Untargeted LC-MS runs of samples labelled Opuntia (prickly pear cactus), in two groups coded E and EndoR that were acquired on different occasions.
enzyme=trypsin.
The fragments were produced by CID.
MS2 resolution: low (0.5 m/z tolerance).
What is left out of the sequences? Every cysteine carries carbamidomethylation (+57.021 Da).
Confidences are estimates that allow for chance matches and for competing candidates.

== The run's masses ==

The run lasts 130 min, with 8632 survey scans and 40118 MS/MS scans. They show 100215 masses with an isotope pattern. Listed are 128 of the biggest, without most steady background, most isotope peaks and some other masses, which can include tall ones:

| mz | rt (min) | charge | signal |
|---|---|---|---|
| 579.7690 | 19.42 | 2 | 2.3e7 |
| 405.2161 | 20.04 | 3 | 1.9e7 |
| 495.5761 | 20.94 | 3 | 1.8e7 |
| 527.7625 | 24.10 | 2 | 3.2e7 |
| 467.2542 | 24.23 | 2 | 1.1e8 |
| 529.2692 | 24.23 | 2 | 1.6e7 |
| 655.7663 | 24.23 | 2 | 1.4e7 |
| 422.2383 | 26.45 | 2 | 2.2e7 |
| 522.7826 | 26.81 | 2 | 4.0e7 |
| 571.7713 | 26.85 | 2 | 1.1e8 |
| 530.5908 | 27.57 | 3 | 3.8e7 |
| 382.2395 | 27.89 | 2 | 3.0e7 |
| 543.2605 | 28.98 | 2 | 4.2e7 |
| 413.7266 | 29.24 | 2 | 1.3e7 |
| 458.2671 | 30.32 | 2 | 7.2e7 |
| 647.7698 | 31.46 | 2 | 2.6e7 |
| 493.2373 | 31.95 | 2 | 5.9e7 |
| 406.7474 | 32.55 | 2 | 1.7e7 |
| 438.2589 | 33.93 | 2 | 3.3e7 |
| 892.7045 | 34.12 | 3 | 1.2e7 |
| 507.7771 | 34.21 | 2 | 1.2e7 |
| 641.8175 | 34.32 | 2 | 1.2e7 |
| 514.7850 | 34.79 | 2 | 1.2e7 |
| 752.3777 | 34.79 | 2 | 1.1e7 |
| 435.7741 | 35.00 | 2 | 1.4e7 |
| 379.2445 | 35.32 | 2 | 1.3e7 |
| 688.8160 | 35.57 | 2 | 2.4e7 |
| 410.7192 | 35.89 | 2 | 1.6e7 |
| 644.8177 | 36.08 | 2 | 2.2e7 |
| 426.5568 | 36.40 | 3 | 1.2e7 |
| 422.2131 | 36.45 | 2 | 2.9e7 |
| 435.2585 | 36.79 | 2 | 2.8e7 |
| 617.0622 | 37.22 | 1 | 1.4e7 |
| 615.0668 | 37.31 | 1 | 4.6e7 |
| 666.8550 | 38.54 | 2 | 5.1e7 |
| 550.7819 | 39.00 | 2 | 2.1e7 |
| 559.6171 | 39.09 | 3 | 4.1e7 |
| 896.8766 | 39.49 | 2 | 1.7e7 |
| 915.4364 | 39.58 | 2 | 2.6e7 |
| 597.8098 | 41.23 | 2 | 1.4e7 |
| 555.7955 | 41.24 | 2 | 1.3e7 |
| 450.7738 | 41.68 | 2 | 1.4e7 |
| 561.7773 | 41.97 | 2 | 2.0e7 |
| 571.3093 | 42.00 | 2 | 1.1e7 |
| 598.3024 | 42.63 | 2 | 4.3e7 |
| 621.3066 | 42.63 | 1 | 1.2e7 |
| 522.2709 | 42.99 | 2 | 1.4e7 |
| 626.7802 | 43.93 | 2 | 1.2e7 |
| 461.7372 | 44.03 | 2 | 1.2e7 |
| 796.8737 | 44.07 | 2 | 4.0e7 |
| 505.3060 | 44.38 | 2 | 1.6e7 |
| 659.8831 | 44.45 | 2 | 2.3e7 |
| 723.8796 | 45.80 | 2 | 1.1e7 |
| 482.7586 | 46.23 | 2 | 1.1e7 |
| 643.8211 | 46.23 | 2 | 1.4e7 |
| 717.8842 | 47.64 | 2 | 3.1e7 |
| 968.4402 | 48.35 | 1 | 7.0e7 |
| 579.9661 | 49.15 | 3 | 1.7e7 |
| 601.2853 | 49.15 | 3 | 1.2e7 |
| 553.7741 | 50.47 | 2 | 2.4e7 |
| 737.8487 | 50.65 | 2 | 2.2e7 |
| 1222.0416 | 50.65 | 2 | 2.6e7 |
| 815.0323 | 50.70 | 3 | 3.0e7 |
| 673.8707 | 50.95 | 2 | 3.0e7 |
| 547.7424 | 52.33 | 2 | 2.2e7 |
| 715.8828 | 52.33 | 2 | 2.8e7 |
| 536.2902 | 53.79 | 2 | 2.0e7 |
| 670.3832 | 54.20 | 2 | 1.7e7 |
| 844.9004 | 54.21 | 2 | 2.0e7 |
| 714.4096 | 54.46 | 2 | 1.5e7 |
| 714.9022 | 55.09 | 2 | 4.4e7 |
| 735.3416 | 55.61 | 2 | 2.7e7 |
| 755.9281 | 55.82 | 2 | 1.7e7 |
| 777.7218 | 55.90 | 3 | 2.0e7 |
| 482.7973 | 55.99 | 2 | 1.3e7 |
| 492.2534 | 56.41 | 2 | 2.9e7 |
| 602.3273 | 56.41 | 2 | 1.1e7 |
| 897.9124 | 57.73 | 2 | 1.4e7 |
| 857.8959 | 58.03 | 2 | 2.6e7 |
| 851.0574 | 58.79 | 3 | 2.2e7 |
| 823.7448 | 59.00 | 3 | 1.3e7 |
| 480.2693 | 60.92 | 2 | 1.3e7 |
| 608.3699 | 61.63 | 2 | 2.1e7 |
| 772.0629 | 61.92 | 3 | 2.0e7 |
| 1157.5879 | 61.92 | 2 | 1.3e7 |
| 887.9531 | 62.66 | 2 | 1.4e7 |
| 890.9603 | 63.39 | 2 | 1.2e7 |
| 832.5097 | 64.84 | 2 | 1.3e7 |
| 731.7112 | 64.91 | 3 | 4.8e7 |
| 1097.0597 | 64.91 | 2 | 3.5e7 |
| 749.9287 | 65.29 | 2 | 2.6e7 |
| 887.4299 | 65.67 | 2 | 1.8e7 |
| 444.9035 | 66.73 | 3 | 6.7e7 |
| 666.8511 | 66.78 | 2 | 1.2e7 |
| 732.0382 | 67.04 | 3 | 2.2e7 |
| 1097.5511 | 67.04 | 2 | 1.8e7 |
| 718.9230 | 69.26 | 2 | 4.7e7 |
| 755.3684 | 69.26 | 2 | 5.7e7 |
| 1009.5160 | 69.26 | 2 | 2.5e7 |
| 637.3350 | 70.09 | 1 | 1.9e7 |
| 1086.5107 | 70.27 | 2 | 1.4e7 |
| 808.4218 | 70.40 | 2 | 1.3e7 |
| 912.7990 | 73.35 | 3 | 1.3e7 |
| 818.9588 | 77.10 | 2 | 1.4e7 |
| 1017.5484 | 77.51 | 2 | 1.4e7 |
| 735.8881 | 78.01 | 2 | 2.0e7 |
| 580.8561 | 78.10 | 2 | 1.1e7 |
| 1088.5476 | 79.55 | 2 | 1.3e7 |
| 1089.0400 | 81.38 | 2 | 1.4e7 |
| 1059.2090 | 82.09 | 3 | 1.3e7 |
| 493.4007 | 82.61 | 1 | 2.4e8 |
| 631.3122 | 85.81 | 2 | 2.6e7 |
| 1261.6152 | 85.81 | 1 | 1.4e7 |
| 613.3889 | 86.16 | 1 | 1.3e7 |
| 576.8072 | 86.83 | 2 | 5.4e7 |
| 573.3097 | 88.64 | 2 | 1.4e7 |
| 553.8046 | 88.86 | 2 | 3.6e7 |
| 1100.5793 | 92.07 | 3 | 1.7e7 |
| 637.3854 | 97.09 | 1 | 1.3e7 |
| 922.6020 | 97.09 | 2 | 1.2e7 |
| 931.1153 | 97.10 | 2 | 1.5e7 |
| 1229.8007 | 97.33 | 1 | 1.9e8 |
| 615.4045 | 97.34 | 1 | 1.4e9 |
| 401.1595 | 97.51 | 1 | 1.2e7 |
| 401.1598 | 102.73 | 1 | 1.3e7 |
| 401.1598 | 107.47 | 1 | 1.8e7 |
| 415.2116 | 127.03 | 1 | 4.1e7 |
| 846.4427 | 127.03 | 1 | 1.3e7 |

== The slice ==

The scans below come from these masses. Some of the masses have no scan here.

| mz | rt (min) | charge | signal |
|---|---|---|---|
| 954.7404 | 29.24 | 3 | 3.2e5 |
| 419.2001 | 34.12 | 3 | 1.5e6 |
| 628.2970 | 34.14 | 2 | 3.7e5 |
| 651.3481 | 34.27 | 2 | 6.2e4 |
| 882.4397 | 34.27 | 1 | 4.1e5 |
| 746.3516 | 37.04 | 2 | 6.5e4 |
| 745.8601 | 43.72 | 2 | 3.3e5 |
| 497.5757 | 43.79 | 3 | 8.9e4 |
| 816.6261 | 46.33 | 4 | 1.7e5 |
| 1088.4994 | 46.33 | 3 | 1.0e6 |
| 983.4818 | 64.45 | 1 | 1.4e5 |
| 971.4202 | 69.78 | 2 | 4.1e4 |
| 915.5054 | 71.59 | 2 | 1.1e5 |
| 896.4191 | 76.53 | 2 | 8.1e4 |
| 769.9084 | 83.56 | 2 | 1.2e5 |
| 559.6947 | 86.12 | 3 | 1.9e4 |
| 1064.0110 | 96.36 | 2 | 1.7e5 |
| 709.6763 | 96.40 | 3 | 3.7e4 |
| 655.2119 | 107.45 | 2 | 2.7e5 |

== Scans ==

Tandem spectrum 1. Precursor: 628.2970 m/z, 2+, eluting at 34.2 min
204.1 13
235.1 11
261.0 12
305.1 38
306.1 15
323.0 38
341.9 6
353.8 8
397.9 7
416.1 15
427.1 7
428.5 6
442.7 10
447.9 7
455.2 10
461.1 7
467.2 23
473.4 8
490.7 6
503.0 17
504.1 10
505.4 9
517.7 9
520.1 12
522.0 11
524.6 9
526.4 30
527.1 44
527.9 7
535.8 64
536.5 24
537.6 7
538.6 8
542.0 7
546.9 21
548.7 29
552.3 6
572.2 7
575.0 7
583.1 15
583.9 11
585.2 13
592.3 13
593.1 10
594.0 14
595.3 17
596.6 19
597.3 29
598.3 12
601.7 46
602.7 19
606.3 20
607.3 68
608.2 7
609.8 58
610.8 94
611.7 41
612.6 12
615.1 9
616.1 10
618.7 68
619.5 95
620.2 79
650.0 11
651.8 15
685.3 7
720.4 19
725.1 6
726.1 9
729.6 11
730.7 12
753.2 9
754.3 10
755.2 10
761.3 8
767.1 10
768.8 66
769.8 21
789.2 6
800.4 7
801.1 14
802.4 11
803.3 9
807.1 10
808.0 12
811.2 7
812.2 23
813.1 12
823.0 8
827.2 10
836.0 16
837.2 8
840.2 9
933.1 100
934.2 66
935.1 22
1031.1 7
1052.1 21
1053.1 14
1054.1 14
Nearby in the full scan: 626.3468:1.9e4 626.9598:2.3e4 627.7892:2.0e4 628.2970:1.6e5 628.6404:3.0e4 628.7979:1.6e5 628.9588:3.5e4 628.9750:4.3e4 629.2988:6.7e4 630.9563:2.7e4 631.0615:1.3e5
Peptide matches:
  ANHPWFSPDGK: secure
Fragment annotation:
  933.1 y8
  934.2 y8 isotope
  535.8 y9++
  323.0 b3
  305.1 b3-H2O
  467.2 y8++
  503.0 y5
  836.0 y7
  416.1 y4
  204.1 y2
  650.0 y6
  753.2 b6
  840.2 b7
  837.2 y7 isotope
  397.9 y4-H2O
  725.1 a6

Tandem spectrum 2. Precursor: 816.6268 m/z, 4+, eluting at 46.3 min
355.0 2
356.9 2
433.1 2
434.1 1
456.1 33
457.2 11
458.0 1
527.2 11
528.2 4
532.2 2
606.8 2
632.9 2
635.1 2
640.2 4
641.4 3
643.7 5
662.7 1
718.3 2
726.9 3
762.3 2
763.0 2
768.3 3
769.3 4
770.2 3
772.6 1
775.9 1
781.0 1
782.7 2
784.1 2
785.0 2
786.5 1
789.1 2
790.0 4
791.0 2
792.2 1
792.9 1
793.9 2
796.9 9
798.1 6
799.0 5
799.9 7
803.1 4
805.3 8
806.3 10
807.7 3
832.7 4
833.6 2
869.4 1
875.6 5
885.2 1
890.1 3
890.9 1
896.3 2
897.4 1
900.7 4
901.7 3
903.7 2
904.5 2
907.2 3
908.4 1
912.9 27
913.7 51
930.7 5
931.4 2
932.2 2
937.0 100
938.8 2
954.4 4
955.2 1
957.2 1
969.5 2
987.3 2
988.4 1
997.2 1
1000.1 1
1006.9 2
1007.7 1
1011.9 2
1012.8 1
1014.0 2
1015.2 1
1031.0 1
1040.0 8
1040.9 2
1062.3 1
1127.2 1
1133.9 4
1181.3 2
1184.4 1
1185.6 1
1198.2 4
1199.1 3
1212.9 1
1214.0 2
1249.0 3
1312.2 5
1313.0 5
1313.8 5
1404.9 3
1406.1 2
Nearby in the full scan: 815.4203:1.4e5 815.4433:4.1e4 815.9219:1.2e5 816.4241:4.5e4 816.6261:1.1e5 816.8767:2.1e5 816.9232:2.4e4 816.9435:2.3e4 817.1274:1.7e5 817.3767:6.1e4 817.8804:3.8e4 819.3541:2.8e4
Peptide matches:
  [+42.0106]-ASTDPEHREEEESAPAEDEDTGAQIAPIVK: secure
Fragment annotation:
  937.0 b26+++
  456.1 y4
  912.9 b25+++
  527.2 y5
  457.2 y4 isotope
  806.3 b14++
  796.9 b14-H2O++
  640.2 y6
  528.2 y5 isotope
  1133.9 b20++
  954.4 b17++
  768.3 y7

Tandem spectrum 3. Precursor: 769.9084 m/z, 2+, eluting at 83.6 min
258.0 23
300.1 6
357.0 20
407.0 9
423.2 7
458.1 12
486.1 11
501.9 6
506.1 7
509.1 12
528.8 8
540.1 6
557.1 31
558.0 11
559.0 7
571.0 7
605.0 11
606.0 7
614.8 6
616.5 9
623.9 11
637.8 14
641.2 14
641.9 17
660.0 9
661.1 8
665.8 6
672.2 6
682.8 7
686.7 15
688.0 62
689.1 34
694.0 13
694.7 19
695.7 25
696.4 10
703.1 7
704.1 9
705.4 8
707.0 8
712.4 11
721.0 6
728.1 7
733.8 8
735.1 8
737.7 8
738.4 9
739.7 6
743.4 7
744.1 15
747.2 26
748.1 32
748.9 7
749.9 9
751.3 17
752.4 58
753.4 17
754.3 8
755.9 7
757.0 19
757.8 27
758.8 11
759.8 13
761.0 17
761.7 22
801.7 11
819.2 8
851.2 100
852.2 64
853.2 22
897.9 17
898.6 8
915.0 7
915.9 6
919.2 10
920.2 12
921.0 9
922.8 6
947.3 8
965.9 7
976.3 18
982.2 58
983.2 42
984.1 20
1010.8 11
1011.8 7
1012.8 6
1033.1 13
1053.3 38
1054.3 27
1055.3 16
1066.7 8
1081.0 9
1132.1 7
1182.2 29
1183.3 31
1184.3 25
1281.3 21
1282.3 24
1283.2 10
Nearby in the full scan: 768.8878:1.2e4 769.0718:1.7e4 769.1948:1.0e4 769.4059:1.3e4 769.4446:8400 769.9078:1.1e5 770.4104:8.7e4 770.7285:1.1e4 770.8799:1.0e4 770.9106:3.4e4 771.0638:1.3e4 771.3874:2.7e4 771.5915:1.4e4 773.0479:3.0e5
Peptide matches:
  WAVEAMPTFVFLK: secure
Fragment annotation:
  851.2 y7
  852.2 y7 isotope
  688.0 b6
  982.2 y8
  983.2 y8 isotope
  1053.3 y9
  689.1 b6 isotope
  557.1 b5
  1182.2 y10
  1054.3 y9 isotope
  258.0 b2
  1281.3 y11
  357.0 b3
  641.2 y11++
  458.1 a4
  486.1 b4
  558.0 b5 isotope
  407.0 y3
  660.0 a6
  506.1 y4

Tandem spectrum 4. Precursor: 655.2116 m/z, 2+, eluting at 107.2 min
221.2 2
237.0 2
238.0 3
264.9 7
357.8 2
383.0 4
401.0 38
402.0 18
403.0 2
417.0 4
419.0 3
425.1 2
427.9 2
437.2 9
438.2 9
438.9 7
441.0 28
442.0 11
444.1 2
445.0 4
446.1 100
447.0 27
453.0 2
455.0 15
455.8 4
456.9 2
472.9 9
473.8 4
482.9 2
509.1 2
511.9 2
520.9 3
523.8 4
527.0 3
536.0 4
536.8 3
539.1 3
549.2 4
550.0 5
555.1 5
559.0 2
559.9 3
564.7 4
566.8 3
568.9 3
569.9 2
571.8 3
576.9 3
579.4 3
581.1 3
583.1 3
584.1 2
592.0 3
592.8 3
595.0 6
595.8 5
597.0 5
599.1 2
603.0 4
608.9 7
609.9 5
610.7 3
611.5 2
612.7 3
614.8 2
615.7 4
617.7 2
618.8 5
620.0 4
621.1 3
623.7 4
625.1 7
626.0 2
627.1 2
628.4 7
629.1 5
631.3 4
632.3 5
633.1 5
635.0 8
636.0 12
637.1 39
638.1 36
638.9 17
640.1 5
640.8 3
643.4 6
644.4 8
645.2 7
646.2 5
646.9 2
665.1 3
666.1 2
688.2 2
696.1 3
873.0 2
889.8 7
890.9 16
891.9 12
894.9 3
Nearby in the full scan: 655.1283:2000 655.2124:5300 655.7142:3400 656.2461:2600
Peptide matches: unknown

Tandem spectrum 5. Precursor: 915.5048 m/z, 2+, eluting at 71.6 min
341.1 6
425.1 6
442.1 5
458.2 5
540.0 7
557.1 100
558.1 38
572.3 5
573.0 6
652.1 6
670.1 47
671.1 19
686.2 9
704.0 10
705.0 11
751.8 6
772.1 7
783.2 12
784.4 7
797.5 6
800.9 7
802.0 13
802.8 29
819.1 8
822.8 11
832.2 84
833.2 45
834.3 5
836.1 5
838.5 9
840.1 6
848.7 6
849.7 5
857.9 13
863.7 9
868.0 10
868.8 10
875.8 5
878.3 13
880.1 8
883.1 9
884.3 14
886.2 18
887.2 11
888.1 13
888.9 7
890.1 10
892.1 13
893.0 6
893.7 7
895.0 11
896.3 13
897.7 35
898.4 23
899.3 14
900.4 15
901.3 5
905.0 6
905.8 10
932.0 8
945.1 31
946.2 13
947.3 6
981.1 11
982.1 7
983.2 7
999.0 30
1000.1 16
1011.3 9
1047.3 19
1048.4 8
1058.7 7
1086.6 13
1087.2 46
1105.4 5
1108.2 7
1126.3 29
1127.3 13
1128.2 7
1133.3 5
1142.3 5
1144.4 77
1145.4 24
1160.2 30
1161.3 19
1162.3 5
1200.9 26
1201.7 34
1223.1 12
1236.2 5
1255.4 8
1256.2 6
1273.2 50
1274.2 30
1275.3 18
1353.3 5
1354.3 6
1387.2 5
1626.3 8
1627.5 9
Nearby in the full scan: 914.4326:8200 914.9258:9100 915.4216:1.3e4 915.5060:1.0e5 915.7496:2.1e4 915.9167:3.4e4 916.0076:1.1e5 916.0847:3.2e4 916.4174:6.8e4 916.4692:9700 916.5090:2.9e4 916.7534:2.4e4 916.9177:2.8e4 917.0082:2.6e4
Peptide matches:
  IIYSGGIDLDILPQGAGK: probable
Fragment annotation:
  557.1 y6
  1273.2 b12
  670.1 y7
  558.1 y6 isotope
  1160.2 b11
  1274.2 b12 isotope
  1126.3 y11
  1047.3 b10
  671.1 y7 isotope
  1161.3 b11 isotope
  1127.3 y11 isotope
  783.2 y8
  704.0 b7
  1011.3 y10
  686.2 b7-H2O
  819.1 b8
  1255.4 b12-H2O
  1048.4 b10 isotope
  540.0 y6-NH3
  784.4 y8 isotope
  1256.2 b12-H2O isotope
  652.1 y7-H2O
  573.0 b6-H2O
  442.1 y5-H2O
  1142.3 b11-H2O

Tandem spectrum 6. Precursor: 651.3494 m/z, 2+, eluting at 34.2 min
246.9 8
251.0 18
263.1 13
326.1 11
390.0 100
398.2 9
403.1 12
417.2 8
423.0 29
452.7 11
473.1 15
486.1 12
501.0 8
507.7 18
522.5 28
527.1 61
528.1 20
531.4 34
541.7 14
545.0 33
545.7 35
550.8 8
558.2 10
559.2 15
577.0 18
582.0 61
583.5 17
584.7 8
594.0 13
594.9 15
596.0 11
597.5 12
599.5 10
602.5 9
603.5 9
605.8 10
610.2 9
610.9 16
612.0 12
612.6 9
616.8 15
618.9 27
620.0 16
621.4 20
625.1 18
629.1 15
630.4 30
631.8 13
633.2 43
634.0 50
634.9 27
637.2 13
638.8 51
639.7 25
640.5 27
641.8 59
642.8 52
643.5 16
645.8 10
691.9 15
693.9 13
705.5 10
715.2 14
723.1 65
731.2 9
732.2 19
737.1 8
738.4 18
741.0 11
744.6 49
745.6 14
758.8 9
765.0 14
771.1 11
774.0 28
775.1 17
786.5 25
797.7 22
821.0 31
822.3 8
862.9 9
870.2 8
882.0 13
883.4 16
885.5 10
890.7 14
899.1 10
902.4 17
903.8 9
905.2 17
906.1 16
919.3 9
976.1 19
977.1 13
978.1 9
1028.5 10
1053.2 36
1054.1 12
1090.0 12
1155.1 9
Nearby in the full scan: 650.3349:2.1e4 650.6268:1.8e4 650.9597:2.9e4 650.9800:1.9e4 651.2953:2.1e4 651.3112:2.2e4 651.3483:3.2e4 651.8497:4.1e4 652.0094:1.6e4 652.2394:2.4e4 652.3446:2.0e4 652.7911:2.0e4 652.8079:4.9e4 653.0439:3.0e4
Peptide matches:
  VLLAMQDQQQK: probable
Fragment annotation:
  545.7 y9++
  531.4 y4
  403.1 y3
  326.1 b3

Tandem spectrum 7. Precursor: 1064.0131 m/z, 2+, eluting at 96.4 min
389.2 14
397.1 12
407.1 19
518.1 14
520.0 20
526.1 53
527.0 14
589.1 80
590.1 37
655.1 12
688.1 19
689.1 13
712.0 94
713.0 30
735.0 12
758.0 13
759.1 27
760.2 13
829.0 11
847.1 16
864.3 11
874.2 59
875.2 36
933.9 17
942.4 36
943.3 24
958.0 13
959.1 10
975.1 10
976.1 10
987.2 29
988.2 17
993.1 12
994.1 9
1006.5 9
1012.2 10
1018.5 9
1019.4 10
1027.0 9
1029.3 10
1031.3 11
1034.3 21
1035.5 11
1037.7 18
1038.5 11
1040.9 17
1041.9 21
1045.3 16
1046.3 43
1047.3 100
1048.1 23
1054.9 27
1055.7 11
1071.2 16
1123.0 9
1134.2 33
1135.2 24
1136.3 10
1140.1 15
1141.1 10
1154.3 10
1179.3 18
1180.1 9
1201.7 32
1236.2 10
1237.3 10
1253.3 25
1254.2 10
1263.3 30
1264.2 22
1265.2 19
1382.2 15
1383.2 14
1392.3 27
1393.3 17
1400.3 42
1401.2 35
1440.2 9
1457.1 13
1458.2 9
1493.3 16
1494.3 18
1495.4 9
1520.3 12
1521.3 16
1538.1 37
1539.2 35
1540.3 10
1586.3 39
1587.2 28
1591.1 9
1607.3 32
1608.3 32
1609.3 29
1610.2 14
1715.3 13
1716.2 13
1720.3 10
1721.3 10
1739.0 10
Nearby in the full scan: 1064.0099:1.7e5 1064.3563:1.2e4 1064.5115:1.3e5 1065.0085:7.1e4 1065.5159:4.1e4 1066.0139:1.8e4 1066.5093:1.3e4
Peptide matches:
  DQYLNTEEFLDAVAEELK: secure
Fragment annotation:
  589.1 y5
  874.2 y8
  590.1 y5 isotope
  942.4 y16++
  875.2 y8 isotope
  1134.2 y10
  1263.3 y11
  987.2 y9
  1054.9 precursor-H2O++
  1392.3 y12
  759.1 y7
  1253.3 b10
  1135.2 y10 isotope
  1264.2 y11 isotope
  520.0 b4
  407.1 b3
  688.1 y6
  1494.3 y13 isotope
  988.2 y9 isotope
  1393.3 y12 isotope
  847.1 b7-NH3
  1493.3 y13
  1140.1 b9
  518.1 y4
  389.2 y3
  760.2 y7 isotope
  993.1 b8
  735.0 b6
  864.3 b7
  976.1 b8-NH3
  975.1 b8-H2O
  1141.1 b9 isotope
  1236.2 b10-NH3
  1254.2 b10 isotope
  994.1 b8 isotope
  1006.5 y17++

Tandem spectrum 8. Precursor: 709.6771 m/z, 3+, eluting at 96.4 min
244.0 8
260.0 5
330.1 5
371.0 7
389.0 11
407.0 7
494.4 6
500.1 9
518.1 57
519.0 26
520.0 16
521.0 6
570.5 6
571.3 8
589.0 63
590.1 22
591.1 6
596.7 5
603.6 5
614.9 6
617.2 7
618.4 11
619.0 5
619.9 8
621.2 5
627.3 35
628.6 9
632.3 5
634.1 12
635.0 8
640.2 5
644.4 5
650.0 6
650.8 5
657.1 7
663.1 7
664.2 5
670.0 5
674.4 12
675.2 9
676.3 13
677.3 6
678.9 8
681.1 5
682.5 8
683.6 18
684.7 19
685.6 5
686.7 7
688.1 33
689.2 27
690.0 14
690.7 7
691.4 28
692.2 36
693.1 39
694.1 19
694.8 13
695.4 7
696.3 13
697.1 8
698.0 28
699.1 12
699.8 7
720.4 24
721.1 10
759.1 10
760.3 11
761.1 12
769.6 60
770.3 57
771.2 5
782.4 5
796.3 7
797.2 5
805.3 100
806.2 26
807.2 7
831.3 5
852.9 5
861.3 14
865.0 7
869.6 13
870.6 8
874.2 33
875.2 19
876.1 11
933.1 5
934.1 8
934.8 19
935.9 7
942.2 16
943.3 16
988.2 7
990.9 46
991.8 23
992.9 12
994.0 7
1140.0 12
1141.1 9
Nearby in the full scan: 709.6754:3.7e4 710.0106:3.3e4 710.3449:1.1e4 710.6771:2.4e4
Same neutral mass as scan 7, at another charge and at about the same time. The peaks in common include that scan's b3, y3, y4, y5, y6, y7, y8 and y16++.
Peptide matches:
  DQYLNTEEFLDAVAEELK: secure
Fragment annotation:
  805.3 b14++
  589.0 y5
  769.6 b13++
  518.1 y4
  990.9 b17++
  627.3 b10++
  688.1 y6
  874.2 y8
  519.0 y4 isotope
  720.4 b12++
  590.1 y5 isotope
  875.2 y8 isotope
  684.7 b11++
  942.2 y16++
  869.6 b15++
  634.1 b5
  389.0 y3
  759.1 y7
  500.1 y4-H2O
  407.0 b3
  371.0 y3-H2O
  570.5 b9++
  632.3 y11++
  260.0 y2

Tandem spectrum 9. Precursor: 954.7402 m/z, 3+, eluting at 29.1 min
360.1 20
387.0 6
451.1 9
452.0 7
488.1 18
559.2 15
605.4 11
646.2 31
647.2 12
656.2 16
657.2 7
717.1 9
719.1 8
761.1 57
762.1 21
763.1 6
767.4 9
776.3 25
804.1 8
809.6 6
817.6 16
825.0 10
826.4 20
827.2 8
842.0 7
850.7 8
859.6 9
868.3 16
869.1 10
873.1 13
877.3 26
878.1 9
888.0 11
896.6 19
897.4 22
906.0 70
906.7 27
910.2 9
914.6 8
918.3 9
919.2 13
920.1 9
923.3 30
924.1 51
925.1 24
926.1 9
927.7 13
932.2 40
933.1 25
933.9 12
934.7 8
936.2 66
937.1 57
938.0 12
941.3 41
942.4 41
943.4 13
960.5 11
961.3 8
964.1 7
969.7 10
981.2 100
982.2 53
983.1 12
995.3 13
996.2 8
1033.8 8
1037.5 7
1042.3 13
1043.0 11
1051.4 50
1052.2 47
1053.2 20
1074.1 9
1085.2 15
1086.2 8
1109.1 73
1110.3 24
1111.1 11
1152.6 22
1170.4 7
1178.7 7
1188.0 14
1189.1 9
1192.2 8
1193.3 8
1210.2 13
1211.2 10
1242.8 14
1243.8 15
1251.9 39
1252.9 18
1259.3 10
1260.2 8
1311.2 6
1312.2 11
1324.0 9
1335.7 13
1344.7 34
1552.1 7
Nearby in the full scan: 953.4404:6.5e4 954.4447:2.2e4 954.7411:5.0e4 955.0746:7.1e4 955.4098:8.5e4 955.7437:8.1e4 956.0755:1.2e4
Peptide matches: no reliable match

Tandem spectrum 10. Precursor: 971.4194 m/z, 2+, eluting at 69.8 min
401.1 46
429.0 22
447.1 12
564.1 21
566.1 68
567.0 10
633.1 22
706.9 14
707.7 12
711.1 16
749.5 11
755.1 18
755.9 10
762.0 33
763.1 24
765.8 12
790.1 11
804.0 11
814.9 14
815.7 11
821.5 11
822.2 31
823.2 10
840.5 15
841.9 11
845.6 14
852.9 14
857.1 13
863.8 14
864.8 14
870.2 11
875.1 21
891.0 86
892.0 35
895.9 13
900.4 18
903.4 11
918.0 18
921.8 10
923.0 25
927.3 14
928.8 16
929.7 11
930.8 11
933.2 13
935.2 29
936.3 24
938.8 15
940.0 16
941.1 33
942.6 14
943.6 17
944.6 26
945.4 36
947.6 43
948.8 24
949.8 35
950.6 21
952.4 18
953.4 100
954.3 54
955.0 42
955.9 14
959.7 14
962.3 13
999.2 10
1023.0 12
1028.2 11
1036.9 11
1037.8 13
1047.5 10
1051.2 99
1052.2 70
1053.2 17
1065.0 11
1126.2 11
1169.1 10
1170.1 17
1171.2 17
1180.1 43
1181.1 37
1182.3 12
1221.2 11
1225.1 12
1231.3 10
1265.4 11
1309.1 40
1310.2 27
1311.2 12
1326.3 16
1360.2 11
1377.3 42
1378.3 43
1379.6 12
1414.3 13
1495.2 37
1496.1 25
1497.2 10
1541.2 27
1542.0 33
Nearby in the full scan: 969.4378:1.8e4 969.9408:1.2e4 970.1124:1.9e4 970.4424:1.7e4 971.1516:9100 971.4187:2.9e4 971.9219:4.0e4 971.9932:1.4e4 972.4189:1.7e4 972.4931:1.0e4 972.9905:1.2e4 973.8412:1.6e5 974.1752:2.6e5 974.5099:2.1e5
Peptide matches:
  DPSFWEEPNEFYPER: secure
Fragment annotation:
  1051.2 y8
  891.0 b7
  1052.2 y8 isotope
  401.1 y3
  1378.3 b11
  1180.1 y9
  1309.1 y10
  1495.2 y11
  1181.1 y9 isotope
  892.0 b7 isotope
  762.0 b6
  1542.0 b12 isotope
  1541.2 b12
  1310.2 y10 isotope
  1496.1 y11 isotope
  633.1 b5
  429.0 b4-H2O
  564.1 y4
  711.1 y5
  962.3 precursor-H2O++
  1360.2 b11-H2O
  1231.3 b10

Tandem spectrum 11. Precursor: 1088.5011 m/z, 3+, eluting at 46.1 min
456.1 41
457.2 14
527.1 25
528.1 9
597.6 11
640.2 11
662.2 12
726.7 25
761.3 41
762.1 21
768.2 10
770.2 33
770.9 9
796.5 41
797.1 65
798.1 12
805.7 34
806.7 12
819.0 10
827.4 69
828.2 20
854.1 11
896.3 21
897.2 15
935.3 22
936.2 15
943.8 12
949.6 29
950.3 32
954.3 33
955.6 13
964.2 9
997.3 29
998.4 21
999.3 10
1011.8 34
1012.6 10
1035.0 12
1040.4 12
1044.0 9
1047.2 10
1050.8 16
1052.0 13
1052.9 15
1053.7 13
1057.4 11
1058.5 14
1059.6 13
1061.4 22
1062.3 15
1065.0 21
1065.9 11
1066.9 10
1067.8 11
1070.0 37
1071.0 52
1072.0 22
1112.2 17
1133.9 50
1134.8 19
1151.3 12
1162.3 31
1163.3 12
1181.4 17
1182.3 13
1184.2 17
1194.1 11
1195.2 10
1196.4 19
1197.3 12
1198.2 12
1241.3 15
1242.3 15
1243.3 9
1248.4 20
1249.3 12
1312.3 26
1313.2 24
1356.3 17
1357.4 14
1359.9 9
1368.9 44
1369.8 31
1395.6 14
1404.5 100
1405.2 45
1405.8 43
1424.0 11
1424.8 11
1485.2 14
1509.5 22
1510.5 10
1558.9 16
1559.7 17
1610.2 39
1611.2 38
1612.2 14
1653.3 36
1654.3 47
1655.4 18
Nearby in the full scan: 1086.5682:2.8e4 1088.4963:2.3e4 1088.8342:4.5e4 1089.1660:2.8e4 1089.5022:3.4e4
Same neutral mass as scan 2, at another charge and at about the same time. Recurring here: scan 2's b17++, b20++, y4, y5, y6 and y7.
Peptide matches:
  [+42.0106]-ASTDPEHREEEESAPAEDEDTGAQIAPIVK: secure
Fragment annotation:
  1404.5 b26++
  827.4 y16++
  1133.9 b20++
  1368.9 b25++
  456.1 y4
  1610.2 b14
  1611.2 b14 isotope
  1653.3 y16
  805.7 b14++
  1011.8 b18++
  954.3 b17++
  770.2 b13++
  997.3 y10
  1312.3 b24++
  527.1 y5
  726.7 b12++
  1509.5 b28++
  1065.0 b9
  998.4 y10 isotope
  896.3 y9
  1248.4 b23++
  1112.2 y11
  1356.3 y13
  1184.2 b21++
  1558.9 b29++
  1241.3 y12
  897.2 y9 isotope
  457.2 y4 isotope
  1357.4 y13 isotope
  662.2 b11++
  640.2 y6
  1424.0 y26++
  597.6 b10++
  1065.9 b9 isotope
  1194.1 b10
  1047.2 b9-H2O
  768.2 y7
  528.1 y5 isotope

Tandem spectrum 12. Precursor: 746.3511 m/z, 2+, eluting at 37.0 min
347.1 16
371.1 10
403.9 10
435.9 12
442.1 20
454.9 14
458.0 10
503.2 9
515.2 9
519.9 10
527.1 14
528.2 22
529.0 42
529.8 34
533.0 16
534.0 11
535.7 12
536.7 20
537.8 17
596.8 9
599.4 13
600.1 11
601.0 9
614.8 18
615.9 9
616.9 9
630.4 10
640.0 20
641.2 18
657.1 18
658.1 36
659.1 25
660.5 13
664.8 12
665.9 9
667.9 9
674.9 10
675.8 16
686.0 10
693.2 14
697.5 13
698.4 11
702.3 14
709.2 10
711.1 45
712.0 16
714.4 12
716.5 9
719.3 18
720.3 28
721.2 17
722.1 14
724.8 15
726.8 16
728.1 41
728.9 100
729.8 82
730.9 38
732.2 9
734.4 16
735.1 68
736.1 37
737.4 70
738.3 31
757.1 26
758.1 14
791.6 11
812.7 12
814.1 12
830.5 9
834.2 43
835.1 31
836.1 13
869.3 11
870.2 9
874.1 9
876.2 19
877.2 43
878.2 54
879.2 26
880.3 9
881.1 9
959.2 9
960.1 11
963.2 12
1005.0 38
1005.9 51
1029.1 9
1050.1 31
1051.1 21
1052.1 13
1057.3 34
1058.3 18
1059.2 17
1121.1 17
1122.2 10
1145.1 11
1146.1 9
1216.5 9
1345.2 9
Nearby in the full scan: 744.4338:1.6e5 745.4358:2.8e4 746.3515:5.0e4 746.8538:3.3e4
Peptide matches:
  AAEVASEVN[+0.9840]SWAEK: probable
Fragment annotation:
  737.4 precursor-H2O++
  735.1 y6
  711.1 y13++
  834.2 y7
  529.0 b6
  736.1 y6 isotope
  658.1 b7
  1050.1 y9
  757.1 b8
  1051.1 y9 isotope
  442.1 b5
  347.1 y3
  533.0 y4
  758.1 b8 isotope
  963.2 y8
  371.1 b4
  959.2 b10

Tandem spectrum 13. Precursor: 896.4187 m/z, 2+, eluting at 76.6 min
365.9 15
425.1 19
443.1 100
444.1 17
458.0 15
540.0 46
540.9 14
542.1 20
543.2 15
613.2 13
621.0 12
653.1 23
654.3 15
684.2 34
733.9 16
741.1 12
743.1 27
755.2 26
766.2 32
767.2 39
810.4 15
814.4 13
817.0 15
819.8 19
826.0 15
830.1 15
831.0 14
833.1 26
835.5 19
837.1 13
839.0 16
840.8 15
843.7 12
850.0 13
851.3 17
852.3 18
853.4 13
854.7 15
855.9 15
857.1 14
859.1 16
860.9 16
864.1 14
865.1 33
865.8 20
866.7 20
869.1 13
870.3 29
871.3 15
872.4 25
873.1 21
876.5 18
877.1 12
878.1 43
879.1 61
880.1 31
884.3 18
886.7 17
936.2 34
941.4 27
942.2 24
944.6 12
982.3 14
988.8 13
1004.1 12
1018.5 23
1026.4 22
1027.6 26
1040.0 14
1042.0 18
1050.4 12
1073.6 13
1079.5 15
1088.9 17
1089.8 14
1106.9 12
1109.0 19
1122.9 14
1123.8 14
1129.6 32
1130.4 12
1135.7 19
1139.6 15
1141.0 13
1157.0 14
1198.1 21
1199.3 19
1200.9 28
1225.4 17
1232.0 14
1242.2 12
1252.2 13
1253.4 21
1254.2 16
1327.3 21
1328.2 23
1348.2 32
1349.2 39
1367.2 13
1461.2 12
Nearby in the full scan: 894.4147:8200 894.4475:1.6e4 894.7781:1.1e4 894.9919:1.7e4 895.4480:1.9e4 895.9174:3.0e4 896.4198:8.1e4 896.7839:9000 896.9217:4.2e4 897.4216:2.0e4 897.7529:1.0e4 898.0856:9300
Peptide matches:
  SM[+15.9949]MVEFDGLLLDYSR: uncertain
  SMM[+15.9949]VEFDGLLLDYSR: uncertain
  SM[+15.9949]MVEFDGILIDYSR: outside chance
Fragment annotation for the first candidate:
  879.1 y7
  540.0 y4
  936.2 y8
  766.2 y6
  880.1 y7 isotope
  653.1 y5
  1327.3 y11
  425.1 y3
  365.9 b3
  540.9 y4 isotope
  741.1 b6

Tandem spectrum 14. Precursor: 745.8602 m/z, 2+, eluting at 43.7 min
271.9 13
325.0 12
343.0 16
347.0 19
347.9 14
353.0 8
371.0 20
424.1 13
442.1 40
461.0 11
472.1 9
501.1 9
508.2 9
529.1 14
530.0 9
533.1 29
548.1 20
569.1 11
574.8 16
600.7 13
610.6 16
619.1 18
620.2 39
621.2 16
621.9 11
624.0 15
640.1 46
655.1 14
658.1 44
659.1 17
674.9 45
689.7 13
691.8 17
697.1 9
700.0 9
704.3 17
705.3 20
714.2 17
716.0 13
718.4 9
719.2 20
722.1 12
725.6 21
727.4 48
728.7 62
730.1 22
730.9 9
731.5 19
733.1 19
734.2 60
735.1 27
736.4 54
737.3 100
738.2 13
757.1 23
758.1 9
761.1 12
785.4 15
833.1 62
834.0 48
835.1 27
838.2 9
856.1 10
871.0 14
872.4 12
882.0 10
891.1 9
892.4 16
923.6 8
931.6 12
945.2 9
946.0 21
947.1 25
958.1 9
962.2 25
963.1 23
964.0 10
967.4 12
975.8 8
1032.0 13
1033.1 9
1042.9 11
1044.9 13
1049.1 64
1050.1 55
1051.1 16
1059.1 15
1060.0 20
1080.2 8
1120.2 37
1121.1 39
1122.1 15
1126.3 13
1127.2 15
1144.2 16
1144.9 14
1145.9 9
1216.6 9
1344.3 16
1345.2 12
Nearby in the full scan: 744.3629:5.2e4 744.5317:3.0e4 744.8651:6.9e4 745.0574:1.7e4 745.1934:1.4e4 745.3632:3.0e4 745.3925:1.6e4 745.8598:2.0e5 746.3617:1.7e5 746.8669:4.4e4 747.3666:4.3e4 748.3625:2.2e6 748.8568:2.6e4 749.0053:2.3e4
Compared with scan 12, this peptide measures about 0.98 Da lighter. Shared peaks include that scan's b4, b5, b6, b7, b8, y3 and y4.
Peptide matches:
  AAEVASEVNSWAEK: secure
Fragment annotation:
  1049.1 y9
  833.1 y7
  734.2 y6
  640.1 b7-H2O
  674.9 y12++
  658.1 b7
  442.1 b5
  620.2 y5
  1120.2 y10
  533.1 y4
  735.1 y6 isotope
  962.2 y8
  757.1 b8
  371.0 b4
  347.0 y3
  659.1 b7 isotope
  621.2 y5 isotope
  1144.2 b11
  343.0 a4
  1344.3 b13
  1127.2 b11-NH3
  529.1 b6
  1126.3 b11-H2O
  424.1 b5-H2O
  271.9 b3
  1345.2 b13 isotope
  758.1 b8 isotope
  501.1 a6
  353.0 b4-H2O

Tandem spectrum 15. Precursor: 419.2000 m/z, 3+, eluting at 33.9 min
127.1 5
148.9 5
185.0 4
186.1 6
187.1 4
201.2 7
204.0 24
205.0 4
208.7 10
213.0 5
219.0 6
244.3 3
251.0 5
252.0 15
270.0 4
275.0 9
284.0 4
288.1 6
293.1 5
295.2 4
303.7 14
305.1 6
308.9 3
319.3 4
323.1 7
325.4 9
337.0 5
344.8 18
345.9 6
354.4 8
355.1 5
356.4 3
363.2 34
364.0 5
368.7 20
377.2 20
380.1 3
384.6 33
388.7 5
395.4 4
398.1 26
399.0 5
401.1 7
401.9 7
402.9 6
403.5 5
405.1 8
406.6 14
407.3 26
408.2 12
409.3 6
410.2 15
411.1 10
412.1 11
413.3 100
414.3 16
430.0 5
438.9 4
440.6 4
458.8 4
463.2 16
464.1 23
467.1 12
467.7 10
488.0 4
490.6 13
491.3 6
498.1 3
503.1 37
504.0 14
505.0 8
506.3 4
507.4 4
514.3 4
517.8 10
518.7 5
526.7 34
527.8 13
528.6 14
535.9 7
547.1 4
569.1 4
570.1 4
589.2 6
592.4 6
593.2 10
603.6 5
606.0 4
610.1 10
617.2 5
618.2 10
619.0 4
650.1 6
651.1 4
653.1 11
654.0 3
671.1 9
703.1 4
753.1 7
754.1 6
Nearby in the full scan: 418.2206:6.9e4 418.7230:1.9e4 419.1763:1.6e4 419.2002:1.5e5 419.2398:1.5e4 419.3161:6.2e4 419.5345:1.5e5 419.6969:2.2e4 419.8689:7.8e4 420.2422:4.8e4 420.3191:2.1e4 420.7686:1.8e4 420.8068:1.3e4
The same neutral mass as scan 1, at another charge and at about the same time. The peaks in common include scan 1's b3, y2, y5 and y8++.
Peptide matches:
  ANHPWFSPDGK: secure
Fragment annotation:
  413.3 precursor-H2O+++
  503.1 y5
  526.7 b9++
  204.0 y2
  377.2 b6++
  252.0 y5++
  504.0 y5 isotope
  303.7 b5++
  517.8 b9-H2O++
  467.7 y8++
  593.2 y10++
  208.7 y4++
  323.1 b3
  319.3 y3

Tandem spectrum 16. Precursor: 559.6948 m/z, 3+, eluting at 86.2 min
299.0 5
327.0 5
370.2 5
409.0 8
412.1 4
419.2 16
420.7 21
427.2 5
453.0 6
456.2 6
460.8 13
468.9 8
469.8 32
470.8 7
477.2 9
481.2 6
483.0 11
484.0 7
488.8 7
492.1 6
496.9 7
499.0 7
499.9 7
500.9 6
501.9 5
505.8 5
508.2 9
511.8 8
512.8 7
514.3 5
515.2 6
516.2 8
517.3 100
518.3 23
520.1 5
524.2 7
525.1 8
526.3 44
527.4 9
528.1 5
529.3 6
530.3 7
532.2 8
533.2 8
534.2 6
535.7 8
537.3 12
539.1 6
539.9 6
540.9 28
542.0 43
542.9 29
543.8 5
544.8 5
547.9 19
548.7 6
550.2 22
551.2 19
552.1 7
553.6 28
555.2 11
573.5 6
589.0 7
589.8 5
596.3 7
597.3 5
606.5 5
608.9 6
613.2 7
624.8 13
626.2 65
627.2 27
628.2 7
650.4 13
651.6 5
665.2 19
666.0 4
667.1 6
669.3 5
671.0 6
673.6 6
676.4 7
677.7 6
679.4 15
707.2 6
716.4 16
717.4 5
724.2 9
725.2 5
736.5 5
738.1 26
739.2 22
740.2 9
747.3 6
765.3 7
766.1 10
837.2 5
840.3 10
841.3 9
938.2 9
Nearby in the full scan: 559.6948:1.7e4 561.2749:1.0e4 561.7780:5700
Peptide matches:
  LANLALAGLTLAPLVVK: secure
Fragment annotation:
  517.3 b11-H2O++
  626.2 y6
  526.3 b11++
  469.8 b10++
  627.2 y6 isotope
  420.7 y8++
  716.4 b15++
  419.2 b9++
  460.8 b10-H2O++
  537.3 y5-H2O
  483.0 b5
  555.2 y5
  840.3 y8
  766.1 b16++
  724.2 b8
  477.2 y9++
  938.2 b10
  596.3 b6
  837.2 b9
  299.0 b3
  725.2 b8 isotope

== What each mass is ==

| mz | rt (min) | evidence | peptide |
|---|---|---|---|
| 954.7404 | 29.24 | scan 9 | unknown |
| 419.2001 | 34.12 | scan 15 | ANHPWFSPDGK |
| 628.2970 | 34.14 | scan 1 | ANHPWFSPDGK |
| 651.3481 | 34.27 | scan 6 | VLLAMQDQQQK |
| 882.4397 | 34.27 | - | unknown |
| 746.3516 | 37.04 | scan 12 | AAEVASEVN[+0.9840]SWAEK |
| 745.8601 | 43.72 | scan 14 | AAEVASEVNSWAEK |
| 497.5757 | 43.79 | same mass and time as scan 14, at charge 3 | AAEVASEVNSWAEK |
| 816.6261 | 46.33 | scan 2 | [+42.0106]-ASTDPEHREEEESAPAEDEDTGAQIAPIVK |
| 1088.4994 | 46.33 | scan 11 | [+42.0106]-ASTDPEHREEEESAPAEDEDTGAQIAPIVK |
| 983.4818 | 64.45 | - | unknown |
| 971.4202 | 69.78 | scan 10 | DPSFWEEPNEFYPER |
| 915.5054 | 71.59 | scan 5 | IIYSGGIDLDILPQGAGK |
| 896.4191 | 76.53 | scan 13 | SM[+15.9949]MVEFDGLLLDYSR (site uncertain) |
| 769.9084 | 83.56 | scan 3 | WAVEAMPTFVFLK |
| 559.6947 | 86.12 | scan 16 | LANLALAGLTLAPLVVK |
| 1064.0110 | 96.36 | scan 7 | DQYLNTEEFLDAVAEELK |
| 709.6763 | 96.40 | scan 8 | DQYLNTEEFLDAVAEELK |
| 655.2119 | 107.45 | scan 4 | unknown |